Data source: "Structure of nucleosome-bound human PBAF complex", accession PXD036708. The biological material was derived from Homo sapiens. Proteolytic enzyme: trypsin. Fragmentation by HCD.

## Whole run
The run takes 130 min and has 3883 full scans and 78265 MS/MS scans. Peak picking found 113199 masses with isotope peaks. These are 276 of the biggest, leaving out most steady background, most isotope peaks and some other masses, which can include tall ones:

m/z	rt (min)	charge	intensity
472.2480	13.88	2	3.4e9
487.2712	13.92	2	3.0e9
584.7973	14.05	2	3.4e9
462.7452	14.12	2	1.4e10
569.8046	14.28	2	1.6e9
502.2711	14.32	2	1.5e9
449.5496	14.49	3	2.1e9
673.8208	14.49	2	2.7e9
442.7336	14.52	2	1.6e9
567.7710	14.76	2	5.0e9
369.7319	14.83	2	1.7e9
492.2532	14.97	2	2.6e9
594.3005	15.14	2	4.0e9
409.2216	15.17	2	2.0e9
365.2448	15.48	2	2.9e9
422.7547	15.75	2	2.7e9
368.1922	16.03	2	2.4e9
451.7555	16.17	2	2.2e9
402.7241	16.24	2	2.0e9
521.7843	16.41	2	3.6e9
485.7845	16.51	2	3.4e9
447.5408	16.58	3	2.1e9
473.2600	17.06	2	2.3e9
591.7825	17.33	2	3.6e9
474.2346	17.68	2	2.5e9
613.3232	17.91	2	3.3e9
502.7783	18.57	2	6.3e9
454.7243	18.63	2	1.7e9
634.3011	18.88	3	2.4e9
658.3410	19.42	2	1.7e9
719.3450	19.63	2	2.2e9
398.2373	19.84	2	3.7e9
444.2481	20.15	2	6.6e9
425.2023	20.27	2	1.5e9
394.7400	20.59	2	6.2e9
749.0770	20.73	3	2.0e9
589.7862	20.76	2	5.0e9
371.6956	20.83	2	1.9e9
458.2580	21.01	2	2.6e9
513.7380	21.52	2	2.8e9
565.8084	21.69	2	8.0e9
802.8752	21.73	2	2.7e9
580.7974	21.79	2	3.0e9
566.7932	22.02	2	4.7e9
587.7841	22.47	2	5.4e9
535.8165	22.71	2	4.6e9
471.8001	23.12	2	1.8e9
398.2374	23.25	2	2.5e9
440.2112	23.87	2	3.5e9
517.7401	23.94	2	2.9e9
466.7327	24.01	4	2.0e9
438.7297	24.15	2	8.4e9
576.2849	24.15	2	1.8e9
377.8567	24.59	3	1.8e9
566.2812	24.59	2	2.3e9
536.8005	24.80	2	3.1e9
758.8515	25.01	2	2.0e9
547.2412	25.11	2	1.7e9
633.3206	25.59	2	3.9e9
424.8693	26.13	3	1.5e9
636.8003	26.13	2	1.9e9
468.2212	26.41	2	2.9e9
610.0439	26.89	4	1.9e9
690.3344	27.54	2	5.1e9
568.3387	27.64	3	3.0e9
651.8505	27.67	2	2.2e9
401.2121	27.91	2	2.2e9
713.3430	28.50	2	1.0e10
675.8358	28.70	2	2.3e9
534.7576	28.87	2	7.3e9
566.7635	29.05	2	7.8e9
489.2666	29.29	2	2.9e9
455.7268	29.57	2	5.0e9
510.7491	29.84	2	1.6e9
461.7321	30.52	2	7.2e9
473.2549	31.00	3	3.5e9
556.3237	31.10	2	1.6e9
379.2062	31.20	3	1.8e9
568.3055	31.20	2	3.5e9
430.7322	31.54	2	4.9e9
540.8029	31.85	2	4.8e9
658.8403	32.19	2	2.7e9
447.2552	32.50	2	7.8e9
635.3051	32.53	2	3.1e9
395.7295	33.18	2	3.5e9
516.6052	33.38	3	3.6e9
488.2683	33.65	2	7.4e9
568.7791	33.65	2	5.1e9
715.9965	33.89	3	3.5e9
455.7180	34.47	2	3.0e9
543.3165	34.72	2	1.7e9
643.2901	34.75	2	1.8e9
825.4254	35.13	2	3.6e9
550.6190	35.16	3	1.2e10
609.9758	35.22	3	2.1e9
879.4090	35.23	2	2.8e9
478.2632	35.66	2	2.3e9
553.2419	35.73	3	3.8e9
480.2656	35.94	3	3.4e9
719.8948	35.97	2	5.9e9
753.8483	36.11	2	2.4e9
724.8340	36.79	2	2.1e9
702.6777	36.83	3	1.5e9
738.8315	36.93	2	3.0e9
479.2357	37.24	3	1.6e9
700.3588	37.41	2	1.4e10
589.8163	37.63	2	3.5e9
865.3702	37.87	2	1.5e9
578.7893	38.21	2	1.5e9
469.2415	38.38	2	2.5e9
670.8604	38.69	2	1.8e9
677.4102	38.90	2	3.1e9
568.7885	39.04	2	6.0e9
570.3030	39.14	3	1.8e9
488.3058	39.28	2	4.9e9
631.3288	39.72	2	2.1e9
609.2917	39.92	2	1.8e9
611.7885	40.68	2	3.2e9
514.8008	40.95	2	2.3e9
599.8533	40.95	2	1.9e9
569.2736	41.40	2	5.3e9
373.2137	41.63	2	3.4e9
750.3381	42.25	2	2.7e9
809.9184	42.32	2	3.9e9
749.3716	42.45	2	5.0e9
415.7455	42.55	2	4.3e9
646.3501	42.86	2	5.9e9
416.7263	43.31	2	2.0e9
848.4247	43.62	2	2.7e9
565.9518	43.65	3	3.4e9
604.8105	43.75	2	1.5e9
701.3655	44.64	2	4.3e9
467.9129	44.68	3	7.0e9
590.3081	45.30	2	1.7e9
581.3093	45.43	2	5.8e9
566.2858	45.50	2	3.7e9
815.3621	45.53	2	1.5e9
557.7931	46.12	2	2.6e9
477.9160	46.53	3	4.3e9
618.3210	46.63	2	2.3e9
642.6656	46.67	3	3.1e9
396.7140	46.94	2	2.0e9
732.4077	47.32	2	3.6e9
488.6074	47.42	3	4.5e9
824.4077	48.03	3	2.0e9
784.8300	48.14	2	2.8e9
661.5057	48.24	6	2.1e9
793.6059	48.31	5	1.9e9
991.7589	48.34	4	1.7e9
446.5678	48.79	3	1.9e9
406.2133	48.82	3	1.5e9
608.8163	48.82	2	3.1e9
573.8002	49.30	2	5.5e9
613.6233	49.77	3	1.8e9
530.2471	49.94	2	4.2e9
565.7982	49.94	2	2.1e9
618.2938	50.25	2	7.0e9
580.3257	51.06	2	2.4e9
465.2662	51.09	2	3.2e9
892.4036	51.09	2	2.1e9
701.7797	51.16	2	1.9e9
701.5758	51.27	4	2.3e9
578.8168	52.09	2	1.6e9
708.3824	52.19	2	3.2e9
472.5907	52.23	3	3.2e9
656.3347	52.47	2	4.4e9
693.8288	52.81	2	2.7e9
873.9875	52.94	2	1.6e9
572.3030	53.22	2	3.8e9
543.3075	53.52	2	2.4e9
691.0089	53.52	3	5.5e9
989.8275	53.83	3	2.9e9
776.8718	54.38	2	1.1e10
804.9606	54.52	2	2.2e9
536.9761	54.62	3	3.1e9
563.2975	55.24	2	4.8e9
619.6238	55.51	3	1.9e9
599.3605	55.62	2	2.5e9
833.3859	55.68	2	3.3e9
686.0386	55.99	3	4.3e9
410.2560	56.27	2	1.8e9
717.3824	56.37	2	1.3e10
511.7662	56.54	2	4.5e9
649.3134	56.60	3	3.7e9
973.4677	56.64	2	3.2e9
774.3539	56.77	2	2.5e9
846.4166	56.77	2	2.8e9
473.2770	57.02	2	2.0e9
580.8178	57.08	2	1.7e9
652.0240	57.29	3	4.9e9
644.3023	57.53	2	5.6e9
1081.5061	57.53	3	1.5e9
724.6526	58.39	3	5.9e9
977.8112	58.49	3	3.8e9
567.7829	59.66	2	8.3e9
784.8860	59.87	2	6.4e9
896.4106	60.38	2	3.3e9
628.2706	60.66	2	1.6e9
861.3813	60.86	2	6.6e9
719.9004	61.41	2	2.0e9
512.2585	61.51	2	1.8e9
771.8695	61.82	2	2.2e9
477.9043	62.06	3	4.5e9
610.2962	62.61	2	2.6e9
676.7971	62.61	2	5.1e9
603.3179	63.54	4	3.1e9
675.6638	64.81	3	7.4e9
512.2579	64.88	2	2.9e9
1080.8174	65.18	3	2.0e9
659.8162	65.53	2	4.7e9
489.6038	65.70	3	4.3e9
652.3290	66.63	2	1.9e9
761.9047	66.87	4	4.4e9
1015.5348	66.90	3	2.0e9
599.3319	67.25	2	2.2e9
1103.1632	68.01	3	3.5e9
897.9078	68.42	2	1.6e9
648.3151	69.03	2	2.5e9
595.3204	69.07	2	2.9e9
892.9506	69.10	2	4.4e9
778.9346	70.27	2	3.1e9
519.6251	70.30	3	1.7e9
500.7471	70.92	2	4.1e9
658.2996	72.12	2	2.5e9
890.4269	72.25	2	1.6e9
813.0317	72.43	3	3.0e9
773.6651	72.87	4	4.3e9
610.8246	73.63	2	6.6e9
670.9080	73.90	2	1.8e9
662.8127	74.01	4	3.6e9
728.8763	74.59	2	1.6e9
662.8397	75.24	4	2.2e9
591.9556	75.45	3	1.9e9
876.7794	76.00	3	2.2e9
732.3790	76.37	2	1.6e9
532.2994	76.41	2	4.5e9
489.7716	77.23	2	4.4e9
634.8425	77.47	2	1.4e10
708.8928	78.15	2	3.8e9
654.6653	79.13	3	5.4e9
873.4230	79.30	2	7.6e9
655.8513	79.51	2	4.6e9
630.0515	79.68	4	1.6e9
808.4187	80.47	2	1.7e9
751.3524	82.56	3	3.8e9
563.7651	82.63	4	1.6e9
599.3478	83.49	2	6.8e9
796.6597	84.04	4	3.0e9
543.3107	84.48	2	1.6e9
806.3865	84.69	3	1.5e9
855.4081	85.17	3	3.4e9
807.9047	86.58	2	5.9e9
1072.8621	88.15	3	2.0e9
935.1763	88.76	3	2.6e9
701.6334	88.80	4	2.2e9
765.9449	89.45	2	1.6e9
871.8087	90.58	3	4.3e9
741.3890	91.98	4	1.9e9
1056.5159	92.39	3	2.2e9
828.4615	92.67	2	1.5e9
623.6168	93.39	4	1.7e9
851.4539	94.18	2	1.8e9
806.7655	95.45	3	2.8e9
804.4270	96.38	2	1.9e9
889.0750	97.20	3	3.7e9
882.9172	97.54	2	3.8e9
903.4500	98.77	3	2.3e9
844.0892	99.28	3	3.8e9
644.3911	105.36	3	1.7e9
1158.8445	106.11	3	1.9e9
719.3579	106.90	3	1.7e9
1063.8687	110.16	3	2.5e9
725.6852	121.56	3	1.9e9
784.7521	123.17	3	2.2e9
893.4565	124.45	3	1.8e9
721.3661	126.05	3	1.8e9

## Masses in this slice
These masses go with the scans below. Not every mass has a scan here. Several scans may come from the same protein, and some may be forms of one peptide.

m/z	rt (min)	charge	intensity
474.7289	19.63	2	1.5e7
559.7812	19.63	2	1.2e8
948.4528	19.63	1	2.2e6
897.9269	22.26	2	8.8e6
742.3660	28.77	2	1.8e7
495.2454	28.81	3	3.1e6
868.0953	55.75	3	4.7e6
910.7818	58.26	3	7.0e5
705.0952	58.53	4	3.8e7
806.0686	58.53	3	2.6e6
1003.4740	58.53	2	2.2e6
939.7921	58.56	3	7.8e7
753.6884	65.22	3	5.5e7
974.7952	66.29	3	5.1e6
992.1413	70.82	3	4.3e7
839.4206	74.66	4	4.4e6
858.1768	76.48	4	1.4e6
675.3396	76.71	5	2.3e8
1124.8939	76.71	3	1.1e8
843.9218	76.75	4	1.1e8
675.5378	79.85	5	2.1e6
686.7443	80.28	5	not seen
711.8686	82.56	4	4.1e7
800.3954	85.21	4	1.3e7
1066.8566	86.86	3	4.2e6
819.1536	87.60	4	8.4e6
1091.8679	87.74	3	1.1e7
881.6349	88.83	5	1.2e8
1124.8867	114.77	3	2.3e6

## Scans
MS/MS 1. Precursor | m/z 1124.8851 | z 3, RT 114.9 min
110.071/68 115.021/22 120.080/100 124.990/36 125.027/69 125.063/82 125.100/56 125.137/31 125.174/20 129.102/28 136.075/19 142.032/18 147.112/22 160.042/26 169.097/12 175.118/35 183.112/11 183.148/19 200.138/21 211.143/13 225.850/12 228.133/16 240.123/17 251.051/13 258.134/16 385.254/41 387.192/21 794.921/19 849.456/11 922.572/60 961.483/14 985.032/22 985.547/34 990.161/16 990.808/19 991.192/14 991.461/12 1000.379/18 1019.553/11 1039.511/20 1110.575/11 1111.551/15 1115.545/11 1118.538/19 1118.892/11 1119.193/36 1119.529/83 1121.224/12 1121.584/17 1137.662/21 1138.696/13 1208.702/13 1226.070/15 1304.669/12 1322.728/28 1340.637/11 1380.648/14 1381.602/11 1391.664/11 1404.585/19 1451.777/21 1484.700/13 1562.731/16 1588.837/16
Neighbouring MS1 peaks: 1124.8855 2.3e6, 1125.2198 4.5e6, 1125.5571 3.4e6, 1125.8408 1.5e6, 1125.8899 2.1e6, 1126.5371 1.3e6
Labelled peaks: 175.12 y1, 385.25 y3, 922.57 y8, 1137.66 y10, 1208.70 y11, 1322.73 y12, 1451.78 y13, 1588.84 y14, 794.92 y14²⁺, 985.03 y18²⁺, 990.16 y26³⁺, 1404.59 b11, 1226.07 b21²⁺, 1118.89 precursor-H2O³⁺, 110.07 Imm-H, 120.08 Imm-F
Peptide call: RTFPLC[Carbamidomethyl]FDDHDPAVIHENASQPEVLVPIR, probability 90%

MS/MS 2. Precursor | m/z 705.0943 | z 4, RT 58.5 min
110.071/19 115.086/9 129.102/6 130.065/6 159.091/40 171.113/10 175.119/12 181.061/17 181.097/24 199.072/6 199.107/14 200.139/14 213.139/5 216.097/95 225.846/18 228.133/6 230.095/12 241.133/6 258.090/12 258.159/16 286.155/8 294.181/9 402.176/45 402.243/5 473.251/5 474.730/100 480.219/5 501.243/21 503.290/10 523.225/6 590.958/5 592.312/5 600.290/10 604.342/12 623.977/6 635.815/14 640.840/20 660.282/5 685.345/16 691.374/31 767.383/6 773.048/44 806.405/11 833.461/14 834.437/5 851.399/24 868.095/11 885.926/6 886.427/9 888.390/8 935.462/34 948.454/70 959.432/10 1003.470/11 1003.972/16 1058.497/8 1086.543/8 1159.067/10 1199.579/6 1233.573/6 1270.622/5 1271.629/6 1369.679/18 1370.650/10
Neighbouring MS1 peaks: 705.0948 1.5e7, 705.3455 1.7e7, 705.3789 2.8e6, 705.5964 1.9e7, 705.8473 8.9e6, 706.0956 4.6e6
Labelled peaks: 175.12 y1, 402.24 y3, 503.29 y4, 604.34 y5, 691.37 y6, 851.40 y7, 948.45 y8, 474.73 y8²⁺, 1233.57 y11, 1003.47 y18²⁺, 1159.07 y21²⁺, 773.05 y21³⁺, 868.10 y23³⁺, 216.10 b2, 402.18 b3, 501.24 b4, 885.93 b16²⁺, 590.96 b16³⁺, 935.46 b17²⁺, 623.98 b17³⁺, 199.07 b2-NH3, 473.25 a4, 171.11 int. AV, 181.10 int. PT-H2O, 199.11 int. PT, 200.14 int. IN-CO, 228.13 int. IN, 230.10 int. PC[Carbamidomethyl]-CO, 258.09 int. PC[Carbamidomethyl], 258.16 int. WV-CO, 286.16 int. WV, 523.23 int. PNSSH, 660.28 int. PNSSHH, 110.07 Imm-H, 159.09 Imm-W, 886.43 b16²⁺ 13C, 1003.97 y18²⁺ 13C
Peptide call: SQWVPTLPNSSHHLDAVPC[Carbamidomethyl]STTINR, probability 99%

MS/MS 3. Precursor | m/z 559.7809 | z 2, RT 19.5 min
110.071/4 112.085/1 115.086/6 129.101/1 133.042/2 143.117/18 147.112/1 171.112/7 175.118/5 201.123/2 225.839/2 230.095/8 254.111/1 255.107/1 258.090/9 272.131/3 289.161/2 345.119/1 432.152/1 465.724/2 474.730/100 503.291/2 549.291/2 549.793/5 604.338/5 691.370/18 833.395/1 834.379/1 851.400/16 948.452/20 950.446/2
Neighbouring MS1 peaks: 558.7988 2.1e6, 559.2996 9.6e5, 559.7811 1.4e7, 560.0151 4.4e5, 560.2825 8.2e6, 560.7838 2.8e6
Against scan 2, this peptide measures about 1698.80 Da lighter. Recurring here: scan 2's y1, y4, y5, y6, y7, y8 and y8²⁺.
Labelled peaks: 175.12 y1, 289.16 y2, 503.29 y4, 604.34 y5, 691.37 y6, 851.40 y7, 948.45 y8, 474.73 y8²⁺, 171.11 b2, 272.13 y2-NH3, 833.40 y7-H2O, 834.38 y7-NH3, 465.72 y8-H2O²⁺, 143.12 a2, 230.10 int. PC[Carbamidomethyl]-CO, 258.09 int. PC[Carbamidomethyl], 345.12 int. PC[Carbamidomethyl]S, 112.09 Imm-R-NH3, 133.04 Imm-C(cam)
Peptide call: AVPC[Carbamidomethyl]STTINR, probability 99%

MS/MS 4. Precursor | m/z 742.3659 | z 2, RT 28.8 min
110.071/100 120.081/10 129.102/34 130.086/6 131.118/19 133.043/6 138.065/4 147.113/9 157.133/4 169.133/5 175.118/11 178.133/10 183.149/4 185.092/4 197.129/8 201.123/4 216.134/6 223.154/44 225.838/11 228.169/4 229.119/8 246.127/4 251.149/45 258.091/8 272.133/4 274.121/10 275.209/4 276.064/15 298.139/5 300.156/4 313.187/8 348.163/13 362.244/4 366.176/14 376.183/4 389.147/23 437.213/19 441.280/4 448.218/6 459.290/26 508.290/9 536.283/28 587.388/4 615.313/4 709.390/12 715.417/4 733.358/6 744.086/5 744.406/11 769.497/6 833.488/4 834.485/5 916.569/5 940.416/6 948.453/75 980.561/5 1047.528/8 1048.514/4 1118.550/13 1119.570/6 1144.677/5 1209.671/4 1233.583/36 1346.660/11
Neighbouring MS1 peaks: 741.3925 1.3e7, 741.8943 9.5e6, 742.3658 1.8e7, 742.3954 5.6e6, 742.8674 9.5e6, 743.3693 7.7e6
Against scan 3, this peptide measures about 365.17 Da heavier. Recurring here: that scan's y1 and y8. Shifted by that mass: scan 3's b2 to 536.28 (b5 here).
Labelled peaks: 175.12 y1, 948.45 y8, 1047.53 y9, 1118.55 y10, 1233.58 y11, 1346.66 y12, 251.15 b2, 366.18 b3, 437.21 b4, 536.28 b5, 272.13 y2-NH3, 348.16 b3-H2O, 223.15 a2, 733.36 precursor-H2O²⁺, 169.13 int. VP-CO, 197.13 int. VP, 201.12 int. LD-CO, 229.12 int. LD, 258.09 int. PC[Carbamidomethyl], 300.16 int. LDA, 110.07 Imm-H, 133.04 Imm-C(cam)
Peptide call: HLDAVPC[Carbamidomethyl]STTINR, probability 99%

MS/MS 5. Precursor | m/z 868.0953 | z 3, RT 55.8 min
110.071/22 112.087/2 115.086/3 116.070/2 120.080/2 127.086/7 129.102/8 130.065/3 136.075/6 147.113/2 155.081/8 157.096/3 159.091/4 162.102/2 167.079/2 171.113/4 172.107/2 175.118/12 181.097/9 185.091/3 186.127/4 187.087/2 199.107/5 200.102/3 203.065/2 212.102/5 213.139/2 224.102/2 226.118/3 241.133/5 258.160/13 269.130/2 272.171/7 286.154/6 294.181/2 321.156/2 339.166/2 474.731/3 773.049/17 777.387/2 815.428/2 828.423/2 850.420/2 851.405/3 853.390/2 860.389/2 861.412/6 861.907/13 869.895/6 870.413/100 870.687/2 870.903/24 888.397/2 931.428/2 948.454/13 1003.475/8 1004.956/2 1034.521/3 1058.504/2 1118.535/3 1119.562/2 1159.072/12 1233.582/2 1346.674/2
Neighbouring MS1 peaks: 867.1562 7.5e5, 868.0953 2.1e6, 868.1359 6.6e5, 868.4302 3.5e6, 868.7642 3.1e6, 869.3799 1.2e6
Against scan 2, this peptide measures about 215.08 Da lighter. Shared peaks include that scan's y1, y7, y8, y8²⁺, y11, y18²⁺, y21²⁺ and y21³⁺. Shifted by that mass: scan 2's b4 to 286.15 (b2 here).
Labelled peaks: 175.12 y1, 851.41 y7, 948.45 y8, 474.73 y8²⁺, 1233.58 y11, 1346.67 y12, 1003.48 y18²⁺, 1159.07 y21²⁺, 773.05 y21³⁺, 286.15 b2, 1119.56 b10, 931.43 y8-NH3, 258.16 a2, 110.07 Imm-H, 112.09 Imm-R-NH3, 159.09 Imm-W
Peptide call: WVPTLPNSSHHLDAVPC[Carbamidomethyl]STTINR, probability 90%

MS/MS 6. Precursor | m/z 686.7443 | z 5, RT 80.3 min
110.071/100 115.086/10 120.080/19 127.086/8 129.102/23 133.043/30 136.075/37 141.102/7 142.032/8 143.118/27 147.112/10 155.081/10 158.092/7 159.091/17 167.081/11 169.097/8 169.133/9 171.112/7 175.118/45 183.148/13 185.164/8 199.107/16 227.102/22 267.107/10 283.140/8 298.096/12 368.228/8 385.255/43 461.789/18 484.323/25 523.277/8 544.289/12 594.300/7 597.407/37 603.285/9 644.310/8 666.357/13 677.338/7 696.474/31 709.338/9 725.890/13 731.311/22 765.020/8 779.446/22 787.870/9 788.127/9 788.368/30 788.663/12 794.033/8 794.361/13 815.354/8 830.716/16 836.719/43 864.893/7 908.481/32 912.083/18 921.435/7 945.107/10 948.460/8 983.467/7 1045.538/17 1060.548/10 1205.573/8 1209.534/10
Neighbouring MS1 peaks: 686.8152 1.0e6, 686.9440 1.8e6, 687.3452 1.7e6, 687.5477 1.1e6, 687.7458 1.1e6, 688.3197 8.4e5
Labelled peaks: 175.12 y1, 385.26 y3, 484.32 y4, 597.41 y5, 696.47 y6, 461.79 y8²⁺, 158.09 b2²⁺, 1209.53 b9, 731.31 b11²⁺, 815.35 b13²⁺, 864.89 b14²⁺, 921.44 b15²⁺, 765.02 b19³⁺, 794.03 b20³⁺, 836.72 b21³⁺, 912.08 b23³⁺, 945.11 b24³⁺, 368.23 y3-NH3, 141.10 int. PA-CO, 143.12 int. AV-CO, 169.10 int. PA, 171.11 int. AV, 199.11 int. PE-CO, 227.10 int. PE, 267.11 int. HE, 110.07 Imm-H, 120.08 Imm-F, 133.04 Imm-C(cam), 794.36 b20³⁺ 13C
Peptide call: [Carbamidomethyl]-RTFPLC[Carbamidomethyl]FDDHDPAVIHENASQPEVLVPIR, probability 20%; or RTFPLC[Carbamidomethyl]FD[Carbamidomethyl]DHDPAVIHENASQPEVLVPIR, probability 15%; or RTFPLC[Carbamidomethyl]FDD[Carbamidomethyl]HDPAVIHENASQPEVLVPIR, probability 15%
Localization is not certain.

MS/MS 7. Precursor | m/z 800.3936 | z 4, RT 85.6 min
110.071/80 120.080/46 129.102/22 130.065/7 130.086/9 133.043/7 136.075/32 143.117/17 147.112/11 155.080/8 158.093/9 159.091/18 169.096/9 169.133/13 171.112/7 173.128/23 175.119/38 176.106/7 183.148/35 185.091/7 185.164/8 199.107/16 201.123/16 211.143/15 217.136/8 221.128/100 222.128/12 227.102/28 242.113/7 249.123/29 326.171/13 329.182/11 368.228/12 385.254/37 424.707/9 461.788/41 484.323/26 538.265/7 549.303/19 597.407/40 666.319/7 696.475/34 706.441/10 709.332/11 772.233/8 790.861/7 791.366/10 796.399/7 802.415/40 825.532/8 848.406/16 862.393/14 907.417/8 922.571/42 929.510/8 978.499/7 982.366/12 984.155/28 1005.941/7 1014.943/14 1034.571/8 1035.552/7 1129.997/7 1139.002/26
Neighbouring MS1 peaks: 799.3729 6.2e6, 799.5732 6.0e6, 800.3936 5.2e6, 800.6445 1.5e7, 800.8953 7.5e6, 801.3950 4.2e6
Labelled peaks: no assignments
Peptide call: no peptide assigned

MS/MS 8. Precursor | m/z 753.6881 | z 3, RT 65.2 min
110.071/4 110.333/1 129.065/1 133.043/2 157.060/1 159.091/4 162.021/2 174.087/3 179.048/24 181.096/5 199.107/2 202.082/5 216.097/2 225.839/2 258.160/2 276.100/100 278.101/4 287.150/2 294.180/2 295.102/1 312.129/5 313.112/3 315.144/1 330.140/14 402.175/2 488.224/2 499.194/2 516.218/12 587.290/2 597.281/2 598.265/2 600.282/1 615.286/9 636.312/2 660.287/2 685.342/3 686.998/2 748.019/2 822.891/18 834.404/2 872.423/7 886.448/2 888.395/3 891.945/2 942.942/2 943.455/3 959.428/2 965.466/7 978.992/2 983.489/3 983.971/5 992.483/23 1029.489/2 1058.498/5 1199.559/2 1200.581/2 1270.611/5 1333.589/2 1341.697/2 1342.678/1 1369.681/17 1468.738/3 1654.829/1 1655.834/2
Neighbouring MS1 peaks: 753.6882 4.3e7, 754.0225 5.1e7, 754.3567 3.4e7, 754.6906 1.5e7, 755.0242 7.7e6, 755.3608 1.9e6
Labelled peaks: 179.05 y1, 276.10 y2, 1333.59 y12, 822.89 y15²⁺, 872.42 y16²⁺, 965.47 y17²⁺, 1029.49 y18²⁺, 202.08 b2, 330.14 b3, 516.22 b4, 615.29 b5, 942.94 b17²⁺, 992.48 b18²⁺, 312.13 b3-H2O, 313.11 b3-NH3, 499.19 b4-NH3, 597.28 b5-H2O, 598.27 b5-NH3, 983.97 b18-NH3²⁺, 174.09 a2, 488.22 a4, 587.29 a5, 748.02 precursor-NH3³⁺, 181.10 int. PT-H2O, 199.11 int. PT, 216.10 int. SQ, 287.15 int. QW-CO, 315.14 int. QW, 402.18 int. SQW, 660.29 int. PNSSHH, 110.07 Imm-H, 133.04 Imm-C(cam), 159.09 Imm-W
Peptide call: NSQWVPTLPNSSHHLDAVPC[Carbamidomethyl], probability 90%

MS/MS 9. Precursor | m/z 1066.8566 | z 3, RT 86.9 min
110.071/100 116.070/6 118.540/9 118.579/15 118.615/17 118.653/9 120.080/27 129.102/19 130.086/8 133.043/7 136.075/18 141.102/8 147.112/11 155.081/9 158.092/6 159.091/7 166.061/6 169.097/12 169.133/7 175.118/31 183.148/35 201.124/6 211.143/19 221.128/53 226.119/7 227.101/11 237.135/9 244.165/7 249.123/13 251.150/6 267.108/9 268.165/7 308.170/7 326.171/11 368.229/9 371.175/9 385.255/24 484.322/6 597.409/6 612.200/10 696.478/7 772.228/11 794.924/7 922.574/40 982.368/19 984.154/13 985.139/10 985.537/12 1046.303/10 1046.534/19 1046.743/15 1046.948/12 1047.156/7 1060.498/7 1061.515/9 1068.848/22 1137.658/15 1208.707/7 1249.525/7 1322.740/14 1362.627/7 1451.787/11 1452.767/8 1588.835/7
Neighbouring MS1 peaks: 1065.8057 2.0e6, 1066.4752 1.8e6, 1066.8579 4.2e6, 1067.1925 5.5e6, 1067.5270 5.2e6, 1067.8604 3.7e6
Labelled peaks: 175.12 y1, 385.26 y3, 484.32 y4, 597.41 y5, 696.48 y6, 922.57 y8, 1137.66 y10, 1208.71 y11, 1322.74 y12, 1451.79 y13, 1588.84 y14, 794.92 y14²⁺, 984.15 y26³⁺, 249.12 b2, 158.09 y1-NH3, 368.23 y3-NH3, 221.13 a2, 141.10 int. PA-CO, 169.10 int. PA, 183.15 int. PL-CO, 211.14 int. PL, 226.12 int. QP, 227.10 int. PE, 251.15 int. IH, 267.11 int. HE, 268.17 int. PAV, 326.17 int. PEV, 371.18 int. PLC[Carbamidomethyl], 110.07 Imm-H, 120.08 Imm-F, 133.04 Imm-C(cam)
Peptide call: TFPLC[Carbamidomethyl]FD[Dehydrated]DHDPAVIHENASQPEVLVPIR, probability 10%; or TFPLC[Carbamidomethyl]FDD[Dehydrated]HDPAVIHENASQPEVLVPIR, probability 10%; or TFPLC[Carbamidomethyl]FDDHD[Dehydrated]PAVIHENASQPEVLVPIR, probability 10%
Localization is not certain.

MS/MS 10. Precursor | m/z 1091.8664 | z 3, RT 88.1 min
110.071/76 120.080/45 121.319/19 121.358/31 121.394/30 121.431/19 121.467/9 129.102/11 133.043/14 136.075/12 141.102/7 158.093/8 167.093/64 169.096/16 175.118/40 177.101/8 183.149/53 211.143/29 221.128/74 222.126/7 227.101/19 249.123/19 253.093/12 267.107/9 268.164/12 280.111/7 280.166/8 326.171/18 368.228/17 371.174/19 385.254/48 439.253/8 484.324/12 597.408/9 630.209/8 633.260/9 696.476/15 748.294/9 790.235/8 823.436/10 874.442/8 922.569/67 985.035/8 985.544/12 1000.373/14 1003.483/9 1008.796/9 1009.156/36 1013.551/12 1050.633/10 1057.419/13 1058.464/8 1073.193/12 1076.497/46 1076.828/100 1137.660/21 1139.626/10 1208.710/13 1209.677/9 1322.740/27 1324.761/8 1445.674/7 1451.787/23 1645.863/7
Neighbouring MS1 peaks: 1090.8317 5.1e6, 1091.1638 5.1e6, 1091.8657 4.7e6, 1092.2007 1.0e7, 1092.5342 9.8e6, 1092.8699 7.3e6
Relative to scan 1, the neutral mass is about 99.06 Da lighter. The peaks in common include that scan's y1, y3, y8, y10, y12 and y13.
Labelled peaks: 175.12 y1, 385.25 y3, 484.32 y4, 597.41 y5, 696.48 y6, 922.57 y8, 1050.63 y9, 1137.66 y10, 1322.74 y12, 1451.79 y13, 1645.86 y14, 823.44 y14²⁺, 1013.55 y18²⁺, 249.12 b2, 158.09 y1-NH3, 368.23 y3-NH3, 221.13 a2, 141.10 int. PA-CO, 169.10 int. PA, 183.15 int. PL-CO, 211.14 int. PL, 227.10 int. PE, 253.09 int. DH, 268.16 int. PAV, 326.17 int. PEV, 371.17 int. PLC[Carbamidomethyl], 439.25 int. PEVL, 748.29 int. PLC[Carbamidomethyl]FDD, 110.07 Imm-H, 120.08 Imm-F, 133.04 Imm-C(cam)
Peptide call: TFPLC[Carbamidomethyl]FDDHDPAVIH[Carbamidomethyl]ENASQPEVLVPIR, probability 75%

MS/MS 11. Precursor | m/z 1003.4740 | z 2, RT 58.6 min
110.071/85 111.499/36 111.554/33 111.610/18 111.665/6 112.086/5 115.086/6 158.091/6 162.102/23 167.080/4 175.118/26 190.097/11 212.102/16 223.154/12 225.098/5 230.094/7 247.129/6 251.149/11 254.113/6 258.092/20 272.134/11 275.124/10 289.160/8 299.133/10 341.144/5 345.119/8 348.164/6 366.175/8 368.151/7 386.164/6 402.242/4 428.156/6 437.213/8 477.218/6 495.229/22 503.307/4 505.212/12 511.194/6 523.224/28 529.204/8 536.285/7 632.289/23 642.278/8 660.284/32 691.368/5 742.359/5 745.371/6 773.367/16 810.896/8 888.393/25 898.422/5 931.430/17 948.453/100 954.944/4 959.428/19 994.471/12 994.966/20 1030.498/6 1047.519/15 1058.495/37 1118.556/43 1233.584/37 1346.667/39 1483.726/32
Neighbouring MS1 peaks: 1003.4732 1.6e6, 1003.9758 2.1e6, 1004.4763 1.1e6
Against scan 4, the neutral mass is about 522.22 Da heavier. The peaks in common include that scan's y1, y8, y9, y10, y11 and y12. Moved by the same mass: scan 4's b2 to 773.37 (b7 here), b3 to 888.39 (b8 here), b4 to 959.43 (b9 here), b5 to 1058.50 (b10 here).
Labelled peaks: 175.12 y1, 289.16 y2, 402.24 y3, 691.37 y6, 948.45 y8, 1047.52 y9, 1118.56 y10, 1233.58 y11, 1346.67 y12, 1483.73 y13, 742.36 y13²⁺, 810.90 y14²⁺, 954.94 y17²⁺, 212.10 b2, 299.13 b3, 386.16 b4, 523.22 b5, 660.28 b6, 773.37 b7, 888.39 b8, 959.43 b9, 1058.50 b10, 158.09 y1-NH3, 272.13 y2-NH3, 931.43 y8-NH3, 1030.50 y9-NH3, 368.15 b4-H2O, 505.21 b5-H2O, 495.23 a5, 632.29 a6, 745.37 a7, 994.47 precursor-H2O²⁺, 994.97 precursor-NH3²⁺, 223.15 int. HL-CO, 225.10 int. SH, 230.09 int. PC[Carbamidomethyl]-CO, 247.13 int. HH-CO, 251.15 int. HL, 258.09 int. PC[Carbamidomethyl], 275.12 int. HH, 345.12 int. PC[Carbamidomethyl]S, 366.18 int. HLD, 437.21 int. HLDA, 110.07 Imm-H, 112.09 Imm-R-NH3
Peptide call: PNSSHHLDAVPC[Carbamidomethyl]STTINR, probability 99%

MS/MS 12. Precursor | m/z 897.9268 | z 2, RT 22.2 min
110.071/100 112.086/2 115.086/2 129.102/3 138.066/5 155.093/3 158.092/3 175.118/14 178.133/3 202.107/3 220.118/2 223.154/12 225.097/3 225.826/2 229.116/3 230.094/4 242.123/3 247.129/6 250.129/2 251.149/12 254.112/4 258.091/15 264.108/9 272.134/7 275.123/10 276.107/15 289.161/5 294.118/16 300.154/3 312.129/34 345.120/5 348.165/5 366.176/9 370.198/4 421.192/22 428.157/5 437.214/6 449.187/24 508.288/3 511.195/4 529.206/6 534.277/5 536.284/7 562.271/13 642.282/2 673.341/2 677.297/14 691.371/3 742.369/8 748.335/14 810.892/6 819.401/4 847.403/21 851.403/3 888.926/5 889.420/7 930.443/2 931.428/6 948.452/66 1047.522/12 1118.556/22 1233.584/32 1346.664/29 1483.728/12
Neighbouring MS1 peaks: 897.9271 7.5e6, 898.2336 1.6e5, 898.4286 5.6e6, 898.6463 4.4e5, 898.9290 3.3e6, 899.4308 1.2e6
Compared with scan 11, the neutral mass is about 211.09 Da lighter. The peaks in common include scan 11's y8, y9, y10, y11, y12, y13, y13²⁺ and y14²⁺. Shifted by that mass: scan 11's b5 to 312.13 (b3 here), b6 to 449.19 (b4 here), b7 to 562.27 (b5 here), b8 to 677.30 (b6 here), b9 to 748.34 (b7 here).
Labelled peaks: 175.12 y1, 289.16 y2, 691.37 y6, 851.40 y7, 948.45 y8, 1047.52 y9, 1118.56 y10, 1233.58 y11, 1346.66 y12, 1483.73 y13, 742.37 y13²⁺, 810.89 y14²⁺, 312.13 b3, 449.19 b4, 562.27 b5, 677.30 b6, 748.34 b7, 847.40 b8, 158.09 y1-NH3, 272.13 y2-NH3, 930.44 y8-H2O, 931.43 y8-NH3, 294.12 b3-H2O, 421.19 a4, 534.28 a5, 888.93 precursor-H2O²⁺, 889.42 precursor-NH3²⁺, 223.15 int. HL-CO, 225.10 int. SH, 229.12 int. LD, 230.09 int. PC[Carbamidomethyl]-CO, 247.13 int. HH-CO, 251.15 int. HL, 258.09 int. PC[Carbamidomethyl], 275.12 int. HH, 300.15 int. LDA, 345.12 int. PC[Carbamidomethyl]S, 366.18 int. HLD, 437.21 int. HLDA, 110.07 Imm-H, 112.09 Imm-R-NH3
Peptide call: SSHHLDAVPC[Carbamidomethyl]STTINR, probability 99%

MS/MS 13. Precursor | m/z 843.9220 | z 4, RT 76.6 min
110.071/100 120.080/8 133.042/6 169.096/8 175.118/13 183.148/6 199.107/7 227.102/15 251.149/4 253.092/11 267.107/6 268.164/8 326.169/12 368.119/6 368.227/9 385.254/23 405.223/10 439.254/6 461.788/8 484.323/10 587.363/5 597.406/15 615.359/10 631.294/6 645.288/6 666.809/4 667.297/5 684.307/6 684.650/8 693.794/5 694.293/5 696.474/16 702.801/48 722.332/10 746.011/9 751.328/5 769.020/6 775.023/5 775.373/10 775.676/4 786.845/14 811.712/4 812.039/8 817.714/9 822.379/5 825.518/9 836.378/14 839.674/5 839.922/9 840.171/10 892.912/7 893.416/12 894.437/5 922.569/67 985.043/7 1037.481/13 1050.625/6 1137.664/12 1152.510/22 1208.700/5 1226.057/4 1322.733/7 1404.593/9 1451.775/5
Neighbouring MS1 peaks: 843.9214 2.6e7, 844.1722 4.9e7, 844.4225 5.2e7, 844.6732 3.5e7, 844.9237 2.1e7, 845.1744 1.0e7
The same neutral mass as scan 1, in a different charge state, but 38 min earlier. The peaks in common include that scan's y1, y3, y8, y10, y11, y12, y13 and y18²⁺.
Labelled peaks: 175.12 y1, 385.25 y3, 484.32 y4, 597.41 y5, 696.47 y6, 825.52 y7, 922.57 y8, 461.79 y8²⁺, 1050.63 y9, 1137.66 y10, 1208.70 y11, 1322.73 y12, 1451.78 y13, 985.04 y18²⁺, 405.22 b3, 615.36 b5, 1037.48 b8, 1152.51 b9, 645.29 b10²⁺, 1404.59 b11, 702.80 b11²⁺, 751.33 b12²⁺, 786.85 b13²⁺, 836.38 b14²⁺, 722.33 b18³⁺, 746.01 b19³⁺, 775.02 b20³⁺, 1226.06 b21²⁺, 817.71 b21³⁺, 368.23 y3-NH3, 693.79 b11-H2O²⁺, 694.29 b11-NH3²⁺, 587.36 a5, 169.10 int. PA, 199.11 int. PE-CO, 227.10 int. PE, 251.15 int. IH, 253.09 int. DH, 267.11 int. HE, 268.16 int. PAV, 326.17 int. PEV, 368.12 int. DDH, 439.25 int. PEVL, 110.07 Imm-H, 120.08 Imm-F, 133.04 Imm-C(cam)
Peptide call: RTFPLC[Carbamidomethyl]FDDHDPAVIHENASQPEVLVPIR, probability 99%

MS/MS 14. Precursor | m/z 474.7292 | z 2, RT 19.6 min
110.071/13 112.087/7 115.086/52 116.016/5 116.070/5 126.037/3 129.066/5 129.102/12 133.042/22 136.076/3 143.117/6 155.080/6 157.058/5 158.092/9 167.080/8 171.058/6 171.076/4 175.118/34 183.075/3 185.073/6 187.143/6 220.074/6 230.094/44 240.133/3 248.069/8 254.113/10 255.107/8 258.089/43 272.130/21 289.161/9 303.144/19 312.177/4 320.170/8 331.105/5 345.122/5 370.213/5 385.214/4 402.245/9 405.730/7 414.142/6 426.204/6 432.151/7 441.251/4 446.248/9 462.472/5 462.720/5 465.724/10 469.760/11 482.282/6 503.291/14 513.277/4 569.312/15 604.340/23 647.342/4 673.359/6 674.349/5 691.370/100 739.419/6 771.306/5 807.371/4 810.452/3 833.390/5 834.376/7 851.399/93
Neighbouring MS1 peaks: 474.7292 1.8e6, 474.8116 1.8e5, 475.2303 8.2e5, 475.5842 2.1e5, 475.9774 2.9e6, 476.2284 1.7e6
Relative to scan 3, the neutral mass is about 170.10 Da lighter. The two peak together, so the shorter may have broken off the longer in the ion source. Shared peaks include scan 3's y1, y2, y4, y5, y6 and y7.
Labelled peaks: 175.12 y1, 289.16 y2, 402.25 y3, 503.29 y4, 604.34 y5, 691.37 y6, 851.40 y7, 426.20 y7²⁺, 258.09 b2, 345.12 b3, 158.09 y1-NH3, 385.21 y3-NH3, 673.36 y6-H2O, 674.35 y6-NH3, 833.39 y7-H2O, 834.38 y7-NH3, 230.09 a2, 465.72 precursor-H2O²⁺, 220.07 int. C[Carbamidomethyl]S-CO, 248.07 int. C[Carbamidomethyl]S, 112.09 Imm-R-NH3, 133.04 Imm-C(cam)
Peptide call: PC[Carbamidomethyl]STTINR, probability 99%

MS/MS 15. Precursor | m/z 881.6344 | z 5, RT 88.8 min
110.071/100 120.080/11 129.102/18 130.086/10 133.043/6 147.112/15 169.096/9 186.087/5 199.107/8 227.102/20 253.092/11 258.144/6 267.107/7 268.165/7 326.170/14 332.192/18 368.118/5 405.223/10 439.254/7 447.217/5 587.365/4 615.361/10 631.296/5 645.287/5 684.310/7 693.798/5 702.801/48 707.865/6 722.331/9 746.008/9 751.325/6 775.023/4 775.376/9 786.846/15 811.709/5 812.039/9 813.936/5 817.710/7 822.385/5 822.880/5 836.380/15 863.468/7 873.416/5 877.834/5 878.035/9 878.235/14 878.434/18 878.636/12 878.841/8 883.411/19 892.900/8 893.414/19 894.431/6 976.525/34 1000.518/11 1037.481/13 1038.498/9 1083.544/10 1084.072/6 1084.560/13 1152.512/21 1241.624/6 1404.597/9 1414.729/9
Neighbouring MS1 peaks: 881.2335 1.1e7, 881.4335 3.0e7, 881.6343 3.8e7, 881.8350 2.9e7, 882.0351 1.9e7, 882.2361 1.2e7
Labelled peaks: 147.11 y1, 332.19 y3, 447.22 y4, 1414.73 y12, 707.87 y12²⁺, 813.94 y14²⁺, 976.53 y17²⁺, 1084.07 y19²⁺, 405.22 b3, 615.36 b5, 1037.48 b8, 1152.51 b9, 645.29 b10²⁺, 1404.60 b11, 702.80 b11²⁺, 751.33 b12²⁺, 786.85 b13²⁺, 836.38 b14²⁺, 684.31 b17³⁺, 722.33 b18³⁺, 746.01 b19³⁺, 775.02 b20³⁺, 817.71 b21³⁺, 129.10 y1-H2O, 130.09 y1-NH3, 258.14 y2-NH3, 693.80 b11-H2O²⁺, 587.37 a5, 877.83 precursor-NH3⁵⁺, 169.10 int. PA, 186.09 int. NA, 199.11 int. PE-CO, 227.10 int. PE, 253.09 int. DH, 267.11 int. HE, 268.17 int. PAV, 326.17 int. PEV, 368.12 int. DDH, 439.25 int. PEVL, 110.07 Imm-H, 120.08 Imm-F, 133.04 Imm-C(cam), 878.04 precursor-NH3⁵⁺ 13C, 878.24 precursor-NH3⁵⁺ 13C2, 878.43 precursor-NH3⁵⁺ 13C3
Peptide call: RTFPLC[Carbamidomethyl]FDDHDPAVIHENASQPEVLVPIRLDMEIDGQK at M+2, probability 75%; or RTFPLC[Carbamidomethyl]FDDHDPAVIHEN[Deamidated]ASQPEVLVPIRLDMEIDGQK at M+1, probability 15%; or RTFPLC[Carbamidomethyl]FDDHDPAVIHENASQ[Deamidated]PEVLVPIRLDMEIDGQK at M+1, probability 5%
The 1 Da shift has two readings: isotope or deamidation.

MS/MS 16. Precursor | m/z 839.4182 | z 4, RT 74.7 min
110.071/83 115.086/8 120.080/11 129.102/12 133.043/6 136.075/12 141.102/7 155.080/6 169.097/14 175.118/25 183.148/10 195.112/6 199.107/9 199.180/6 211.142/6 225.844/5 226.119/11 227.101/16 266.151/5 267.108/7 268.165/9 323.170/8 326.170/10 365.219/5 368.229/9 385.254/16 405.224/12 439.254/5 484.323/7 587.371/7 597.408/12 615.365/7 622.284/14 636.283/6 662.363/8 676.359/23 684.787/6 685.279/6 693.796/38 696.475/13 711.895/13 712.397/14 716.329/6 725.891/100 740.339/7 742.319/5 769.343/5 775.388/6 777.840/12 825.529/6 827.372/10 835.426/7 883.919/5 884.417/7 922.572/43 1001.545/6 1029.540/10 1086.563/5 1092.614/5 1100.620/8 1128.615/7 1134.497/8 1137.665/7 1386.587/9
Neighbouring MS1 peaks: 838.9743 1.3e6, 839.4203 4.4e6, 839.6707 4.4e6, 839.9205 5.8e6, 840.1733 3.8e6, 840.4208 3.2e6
Labelled peaks: 175.12 y1, 385.25 y3, 484.32 y4, 597.41 y5, 696.48 y6, 922.57 y8, 1137.67 y10, 405.22 b3, 615.37 b5, 775.39 b6, 1134.50 b9, 636.28 b10²⁺, 1386.59 b11, 693.80 b11²⁺, 742.32 b12²⁺, 777.84 b13²⁺, 827.37 b14²⁺, 883.92 b15²⁺, 716.33 b18³⁺, 368.23 y3-NH3, 684.79 b11-H2O²⁺, 685.28 b11-NH3²⁺, 141.10 int. PA-CO, 169.10 int. PA, 183.15 int. PL-CO, 199.11 int. PE-CO, 211.14 int. PL, 226.12 int. QP, 227.10 int. PE, 267.11 int. HE, 268.17 int. PAV, 326.17 int. PEV, 439.25 int. PEVL, 110.07 Imm-H, 120.08 Imm-F, 133.04 Imm-C(cam), 884.42 b15²⁺ 13C
Peptide call: RTFPLC[Carbamidomethyl]FD[Dehydrated]DHDPAVIHENASQPEVLVPIR, probability 45%; or RTFPLC[Carbamidomethyl]FDD[Dehydrated]HDPAVIHENASQPEVLVPIR, probability 45%
Localization is not certain.

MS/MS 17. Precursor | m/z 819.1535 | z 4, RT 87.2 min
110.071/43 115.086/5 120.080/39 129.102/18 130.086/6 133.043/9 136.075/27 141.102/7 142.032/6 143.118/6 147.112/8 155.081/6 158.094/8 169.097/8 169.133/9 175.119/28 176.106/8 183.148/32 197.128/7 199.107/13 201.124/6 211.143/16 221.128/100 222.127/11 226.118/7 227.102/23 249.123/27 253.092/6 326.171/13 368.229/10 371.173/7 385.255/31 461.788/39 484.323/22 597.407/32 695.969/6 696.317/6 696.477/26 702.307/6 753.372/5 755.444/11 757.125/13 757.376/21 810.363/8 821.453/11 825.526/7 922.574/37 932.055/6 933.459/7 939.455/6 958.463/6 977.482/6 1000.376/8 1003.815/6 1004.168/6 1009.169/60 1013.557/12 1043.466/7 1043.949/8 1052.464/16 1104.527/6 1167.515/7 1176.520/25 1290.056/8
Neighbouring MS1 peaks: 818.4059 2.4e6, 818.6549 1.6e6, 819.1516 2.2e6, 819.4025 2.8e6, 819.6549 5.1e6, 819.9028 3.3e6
Labelled peaks: 175.12 y1, 385.26 y3, 484.32 y4, 597.41 y5, 696.48 y6, 825.53 y7, 922.57 y8, 461.79 y8²⁺, 1013.56 y18²⁺, 1009.17 y26³⁺, 757.13 y26⁴⁺, 249.12 b2, 1176.52 b20²⁺, 158.09 y1-NH3, 368.23 y3-NH3, 1167.52 b20-H2O²⁺, 221.13 a2, 141.10 int. PA-CO, 169.10 int. PA, 169.13 int. VP-CO, 183.15 int. PL-CO, 197.13 int. VP, 199.11 int. PE-CO, 211.14 int. PL, 226.12 int. QP, 227.10 int. PE, 253.09 int. DH, 326.17 int. PEV, 371.17 int. PLC[Carbamidomethyl], 110.07 Imm-H, 120.08 Imm-F, 133.04 Imm-C(cam), 757.38 y26⁴⁺ 13C
Peptide call: TFPLC[Carbamidomethyl]FDDHDPAVIH[Carbamidomethyl]ENASQPEVLVPIR, probability 25%; or TFPLC[Carbamidomethyl]FDDHDPAVIHE[Carbamidomethyl]NASQPEVLVPIR, probability 10%
Localization is not certain.

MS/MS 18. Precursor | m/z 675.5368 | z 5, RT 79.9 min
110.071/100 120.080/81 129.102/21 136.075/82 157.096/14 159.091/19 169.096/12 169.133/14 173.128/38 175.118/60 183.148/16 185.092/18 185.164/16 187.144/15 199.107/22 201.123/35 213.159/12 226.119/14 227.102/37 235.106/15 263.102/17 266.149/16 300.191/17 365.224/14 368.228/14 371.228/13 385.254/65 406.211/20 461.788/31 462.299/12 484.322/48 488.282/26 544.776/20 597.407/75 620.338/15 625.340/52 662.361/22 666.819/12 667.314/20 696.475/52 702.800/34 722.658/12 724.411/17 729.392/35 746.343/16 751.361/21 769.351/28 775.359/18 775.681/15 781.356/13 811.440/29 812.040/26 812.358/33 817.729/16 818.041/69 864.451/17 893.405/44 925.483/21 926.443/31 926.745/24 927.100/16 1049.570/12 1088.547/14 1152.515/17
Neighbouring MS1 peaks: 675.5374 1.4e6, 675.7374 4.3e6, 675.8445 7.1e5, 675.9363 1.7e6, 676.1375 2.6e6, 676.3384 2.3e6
Labelled peaks: 175.12 y1, 385.25 y3, 484.32 y4, 597.41 y5, 696.48 y6, 461.79 y8²⁺, 1152.52 b9, 702.80 b11²⁺, 368.23 y3-NH3, 110.07 Imm-H, 120.08 Imm-F
Peptide call: RTFPLC[Carbamidomethyl]FDDHDPAVIHENASQPEVLVPIR at M+1, probability 40%; or RTFPLC[Carbamidomethyl]FDDHDPAVIHEN[Deamidated]ASQPEVLVPIR, probability 35%
The 1 Da shift has two readings: isotope or deamidation.

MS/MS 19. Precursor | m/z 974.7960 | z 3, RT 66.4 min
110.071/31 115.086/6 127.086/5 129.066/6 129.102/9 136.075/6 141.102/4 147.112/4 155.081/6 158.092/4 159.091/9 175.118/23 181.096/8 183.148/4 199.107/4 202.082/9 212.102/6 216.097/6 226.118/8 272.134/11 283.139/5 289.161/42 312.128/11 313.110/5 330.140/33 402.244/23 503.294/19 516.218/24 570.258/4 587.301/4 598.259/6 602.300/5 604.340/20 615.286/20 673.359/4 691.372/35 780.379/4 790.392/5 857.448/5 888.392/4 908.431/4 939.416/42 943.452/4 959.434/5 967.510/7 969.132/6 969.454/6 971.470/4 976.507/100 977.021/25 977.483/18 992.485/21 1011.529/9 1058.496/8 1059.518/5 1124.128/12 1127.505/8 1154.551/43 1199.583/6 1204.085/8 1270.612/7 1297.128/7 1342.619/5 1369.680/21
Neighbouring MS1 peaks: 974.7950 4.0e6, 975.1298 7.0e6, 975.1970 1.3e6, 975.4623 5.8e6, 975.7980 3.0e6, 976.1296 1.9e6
Labelled peaks: 175.12 y1, 289.16 y2, 402.24 y3, 503.29 y4, 604.34 y5, 691.37 y6, 939.42 y8, 1154.55 y21²⁺, 1204.09 y22²⁺, 1297.13 y23²⁺, 202.08 b2, 330.14 b3, 516.22 b4, 615.29 b5, 992.49 b18²⁺, 158.09 y1-NH3, 272.13 y2-NH3, 673.36 y6-H2O, 312.13 b3-H2O, 313.11 b3-NH3, 598.26 b5-NH3, 181.10 int. PT-H2O, 199.11 int. PT, 212.10 int. PN, 216.10 int. SQ, 110.07 Imm-H, 159.09 Imm-W
Peptide call: NSQWVPTLPNSSHHLDAVPC[Trioxidation]STTINR, probability 40%

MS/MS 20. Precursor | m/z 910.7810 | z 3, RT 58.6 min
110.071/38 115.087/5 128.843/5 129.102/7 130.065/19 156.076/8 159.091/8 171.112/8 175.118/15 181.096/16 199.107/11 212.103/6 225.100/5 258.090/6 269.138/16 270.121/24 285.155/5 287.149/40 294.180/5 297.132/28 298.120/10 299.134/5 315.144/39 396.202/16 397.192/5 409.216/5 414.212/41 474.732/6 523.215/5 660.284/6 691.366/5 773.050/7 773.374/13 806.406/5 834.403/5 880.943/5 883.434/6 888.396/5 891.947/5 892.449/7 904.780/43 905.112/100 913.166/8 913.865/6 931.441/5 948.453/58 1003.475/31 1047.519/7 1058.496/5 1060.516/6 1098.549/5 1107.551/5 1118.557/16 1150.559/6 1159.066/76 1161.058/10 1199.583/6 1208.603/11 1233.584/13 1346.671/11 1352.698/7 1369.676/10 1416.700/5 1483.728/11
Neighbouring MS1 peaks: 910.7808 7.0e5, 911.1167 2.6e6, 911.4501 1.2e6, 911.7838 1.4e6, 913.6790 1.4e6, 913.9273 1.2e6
Compared with scan 2, this peptide measures about 87.03 Da lighter. Shared peaks include scan 2's y1, y6, y8, y8²⁺, y11, y18²⁺, y21²⁺ and y21³⁺. Moved by the same mass, divided by the ion's charge: scan 2's b3 to 315.14 (b2 here), b4 to 414.21 (b3 here), b17²⁺ to 891.95 (b16²⁺ here).
Labelled peaks: 175.12 y1, 691.37 y6, 948.45 y8, 474.73 y8²⁺, 1047.52 y9, 1118.56 y10, 1233.58 y11, 1346.67 y12, 1483.73 y13, 1003.48 y18²⁺, 1159.07 y21²⁺, 773.05 y21³⁺, 1208.60 y22²⁺, 315.14 b2, 414.21 b3, 891.95 b16²⁺, 1150.56 y21-NH3²⁺, 297.13 b2-H2O, 298.12 b2-NH3, 396.20 b3-H2O, 883.43 b16-NH3²⁺, 287.15 a2, 904.78 precursor-H2O³⁺, 905.11 precursor-NH3³⁺, 171.11 int. AV, 181.10 int. PT-H2O, 199.11 int. PT, 212.10 int. PN, 258.09 int. PC[Carbamidomethyl], 299.13 int. PNS, 660.28 int. PNSSHH, 110.07 Imm-H, 159.09 Imm-W, 892.45 b16²⁺ 13C
Peptide call: QWVPTLPNSSHHLDAVPC[Carbamidomethyl]STTINR, probability 90%

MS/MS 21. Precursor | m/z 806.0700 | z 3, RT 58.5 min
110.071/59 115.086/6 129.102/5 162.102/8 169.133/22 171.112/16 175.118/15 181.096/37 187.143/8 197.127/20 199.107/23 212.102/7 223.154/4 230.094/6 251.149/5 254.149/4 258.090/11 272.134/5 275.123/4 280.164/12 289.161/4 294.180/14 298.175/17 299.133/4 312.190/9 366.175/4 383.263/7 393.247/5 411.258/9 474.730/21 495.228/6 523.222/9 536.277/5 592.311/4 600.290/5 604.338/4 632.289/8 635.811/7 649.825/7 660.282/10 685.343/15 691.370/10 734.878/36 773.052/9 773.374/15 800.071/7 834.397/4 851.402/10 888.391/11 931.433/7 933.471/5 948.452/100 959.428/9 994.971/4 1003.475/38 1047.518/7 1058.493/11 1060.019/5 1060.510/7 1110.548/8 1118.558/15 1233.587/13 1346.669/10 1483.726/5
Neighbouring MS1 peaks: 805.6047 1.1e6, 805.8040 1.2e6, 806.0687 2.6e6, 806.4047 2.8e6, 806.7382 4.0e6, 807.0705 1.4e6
Compared with scan 5, the neutral mass is about 186.08 Da lighter. The peaks in common include that scan's y1, y7, y8, y8²⁺, y11, y12 and y18²⁺. Shifted by that mass: that scan's b10 to 933.47 (b9 here).
Labelled peaks: 175.12 y1, 289.16 y2, 604.34 y5, 691.37 y6, 851.40 y7, 948.45 y8, 474.73 y8²⁺, 1047.52 y9, 1118.56 y10, 1233.59 y11, 1346.67 y12, 1483.73 y13, 1003.48 y18²⁺, 1060.02 y19²⁺, 1110.55 y20²⁺, 197.13 b2, 298.18 b3, 411.26 b4, 933.47 b9, 592.31 b11²⁺, 649.83 b12²⁺, 685.34 b13²⁺, 734.88 b14²⁺, 272.13 y2-NH3, 931.43 y8-NH3, 994.97 y18-NH3²⁺, 280.16 b3-H2O, 393.25 b4-H2O, 169.13 a2, 383.26 a4, 800.07 precursor-H2O³⁺, 171.11 int. AV, 181.10 int. PT-H2O, 199.11 int. PT, 212.10 int. PN, 223.15 int. HL-CO, 230.09 int. PC[Carbamidomethyl]-CO, 251.15 int. HL, 258.09 int. PC[Carbamidomethyl], 275.12 int. HH, 294.18 int. PTL-H2O, 299.13 int. PNS, 312.19 int. PTL, 366.18 int. HLD, 523.22 int. PNSSH, 660.28 int. PNSSHH, 110.07 Imm-H
Peptide call: VPTLPNSSHHLDAVPC[Carbamidomethyl]STTINR, probability 99%

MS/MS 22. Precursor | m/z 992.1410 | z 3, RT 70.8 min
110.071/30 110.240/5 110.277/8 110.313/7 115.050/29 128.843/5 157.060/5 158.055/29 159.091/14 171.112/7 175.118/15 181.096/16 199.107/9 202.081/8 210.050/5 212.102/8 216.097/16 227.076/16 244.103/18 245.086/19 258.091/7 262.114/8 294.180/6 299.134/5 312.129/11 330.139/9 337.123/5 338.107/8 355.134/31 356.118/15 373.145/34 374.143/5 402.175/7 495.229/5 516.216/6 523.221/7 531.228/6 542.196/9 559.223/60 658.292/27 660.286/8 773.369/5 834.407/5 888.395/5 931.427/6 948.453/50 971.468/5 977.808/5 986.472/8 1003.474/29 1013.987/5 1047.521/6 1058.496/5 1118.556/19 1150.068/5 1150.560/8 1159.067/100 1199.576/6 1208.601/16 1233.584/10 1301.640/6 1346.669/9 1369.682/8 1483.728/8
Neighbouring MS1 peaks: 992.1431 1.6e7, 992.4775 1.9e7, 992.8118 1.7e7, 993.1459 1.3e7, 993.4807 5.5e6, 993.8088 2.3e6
Relative to scan 2, this peptide measures about 157.05 Da heavier. Shared peaks include that scan's y1, y8, y11, y18²⁺ and y21²⁺. Shifted by that mass, divided by the ion's charge: that scan's b2 to 373.15 (b3 here), b3 to 559.22 (b4 here), b4 to 658.29 (b5 here), b17²⁺ to 1013.99 (b18²⁺ here).
Labelled peaks: 175.12 y1, 948.45 y8, 1047.52 y9, 1118.56 y10, 1233.58 y11, 1346.67 y12, 1483.73 y13, 1003.47 y18²⁺, 1159.07 y21²⁺, 1208.60 y22²⁺, 1301.64 y23²⁺, 158.06 b1, 245.09 b2, 373.15 b3, 559.22 b4, 658.29 b5, 1013.99 b18²⁺, 931.43 y8-NH3, 1150.07 y21-H2O²⁺, 1150.56 y21-NH3²⁺, 227.08 b2-H2O, 355.13 b3-H2O, 356.12 b3-NH3, 542.20 b4-NH3, 531.23 a4, 986.47 precursor-NH3³⁺, 171.11 int. AV, 181.10 int. PT-H2O, 199.11 int. PT, 202.08 int. NS, 212.10 int. PN, 216.10 int. SQ, 258.09 int. PC[Carbamidomethyl], 299.13 int. PNS, 312.13 int. SSH, 402.18 int. SQW, 523.22 int. PNSSH, 660.29 int. PNSSHH, 110.07 Imm-H, 159.09 Imm-W
Peptide call: [Carbamyl]-NSQWVPTLPNSSHHLDAVPC[Carbamidomethyl]STTINR, probability 90%

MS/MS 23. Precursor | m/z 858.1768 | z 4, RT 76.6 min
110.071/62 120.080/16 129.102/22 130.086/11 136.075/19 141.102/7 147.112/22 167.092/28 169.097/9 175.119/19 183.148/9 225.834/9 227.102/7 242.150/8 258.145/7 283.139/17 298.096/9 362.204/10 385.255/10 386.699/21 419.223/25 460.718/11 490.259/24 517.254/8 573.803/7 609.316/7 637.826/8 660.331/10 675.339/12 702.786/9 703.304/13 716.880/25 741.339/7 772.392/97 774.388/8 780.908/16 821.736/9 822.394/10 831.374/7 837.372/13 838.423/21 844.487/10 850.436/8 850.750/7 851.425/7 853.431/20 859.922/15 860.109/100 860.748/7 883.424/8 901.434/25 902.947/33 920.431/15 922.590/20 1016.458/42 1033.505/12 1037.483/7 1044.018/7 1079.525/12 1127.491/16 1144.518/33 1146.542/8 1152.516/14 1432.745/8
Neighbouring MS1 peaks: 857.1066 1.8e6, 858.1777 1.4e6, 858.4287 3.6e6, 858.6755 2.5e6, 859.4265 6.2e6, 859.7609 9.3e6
Labelled peaks: no assignments
Peptide call: no peptide assigned

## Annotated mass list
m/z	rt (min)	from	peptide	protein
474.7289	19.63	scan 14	PC[Carbamidomethyl]STTINR	SMARCB1
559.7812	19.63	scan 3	AVPC[Carbamidomethyl]STTINR	SMARCB1
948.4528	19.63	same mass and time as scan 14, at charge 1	PC[Carbamidomethyl]STTINR	SMARCB1
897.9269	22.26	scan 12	SSHHLDAVPC[Carbamidomethyl]STTINR	SMARCB1
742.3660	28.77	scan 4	HLDAVPC[Carbamidomethyl]STTINR	SMARCB1
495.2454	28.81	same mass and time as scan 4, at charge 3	HLDAVPC[Carbamidomethyl]STTINR	SMARCB1
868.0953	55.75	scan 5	WVPTLPNSSHHLDAVPC[Carbamidomethyl]STTINR	SMARCB1
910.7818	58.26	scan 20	QWVPTLPNSSHHLDAVPC[Carbamidomethyl]STTINR	SMARCB1
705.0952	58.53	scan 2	SQWVPTLPNSSHHLDAVPC[Carbamidomethyl]STTINR	SMARCB1
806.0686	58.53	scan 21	VPTLPNSSHHLDAVPC[Carbamidomethyl]STTINR	SMARCB1
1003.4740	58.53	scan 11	PNSSHHLDAVPC[Carbamidomethyl]STTINR	SMARCB1
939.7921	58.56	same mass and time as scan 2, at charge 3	SQWVPTLPNSSHHLDAVPC[Carbamidomethyl]STTINR	SMARCB1
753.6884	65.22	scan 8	NSQWVPTLPNSSHHLDAVPC[Carbamidomethyl]	SMARCB1
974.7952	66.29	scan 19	NSQWVPTLPNSSHHLDAVPC[Trioxidation]STTINR (only a guess)	SMARCB1, if the peptide is right
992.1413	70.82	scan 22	[Carbamyl]-NSQWVPTLPNSSHHLDAVPC[Carbamidomethyl]STTINR	SMARCB1
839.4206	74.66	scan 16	RTFPLC[Carbamidomethyl]FD[Dehydrated]DHDPAVIHENASQPEVLVPIR (site uncertain)	SMARCB1
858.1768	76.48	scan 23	unlabelled	-
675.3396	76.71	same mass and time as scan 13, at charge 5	RTFPLC[Carbamidomethyl]FDDHDPAVIHENASQPEVLVPIR	SMARCB1
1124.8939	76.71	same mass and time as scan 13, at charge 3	RTFPLC[Carbamidomethyl]FDDHDPAVIHENASQPEVLVPIR	SMARCB1
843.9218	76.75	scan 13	RTFPLC[Carbamidomethyl]FDDHDPAVIHENASQPEVLVPIR	SMARCB1
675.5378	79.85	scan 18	RTFPLC[Carbamidomethyl]FDDHDPAVIHENASQPEVLVPIR at M+1 (only a guess)	SMARCB1, if the peptide is right
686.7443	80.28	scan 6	[Carbamidomethyl]-RTFPLC[Carbamidomethyl]FDDHDPAVIHENASQPEVLVPIR (only a guess)	SMARCB1, if the peptide is right
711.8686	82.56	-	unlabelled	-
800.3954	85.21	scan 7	unlabelled	-
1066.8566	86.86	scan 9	TFPLC[Carbamidomethyl]FD[Dehydrated]DHDPAVIHENASQPEVLVPIR (only a guess)	SMARCB1, if the peptide is right
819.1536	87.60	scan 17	TFPLC[Carbamidomethyl]FDDHDPAVIH[Carbamidomethyl]ENASQPEVLVPIR (only a guess)	SMARCB1, if the peptide is right
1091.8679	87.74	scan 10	TFPLC[Carbamidomethyl]FDDHDPAVIH[Carbamidomethyl]ENASQPEVLVPIR (uncertain)	SMARCB1, if the peptide is right
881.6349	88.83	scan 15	RTFPLC[Carbamidomethyl]FDDHDPAVIHENASQPEVLVPIRLDMEIDGQK at M+2 (uncertain)	SMARCB1
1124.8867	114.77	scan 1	RTFPLC[Carbamidomethyl]FDDHDPAVIHENASQPEVLVPIR	SMARCB1

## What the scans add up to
- Scans 1, 2, 3, 4, 5, 8, 11, 12, 13, 14, 15, 16, 20, 21 and 22: 13 peptides of SWI/SNF-related matrix-associated actin-dependent regulator of chromatin subfamily B member 1 (SMARCB1, Q12824). These scans cover residues 128-153 and 162-199 of its 385 residues. Scans 6, 9, 10, 17, 18 and 19 may belong here too.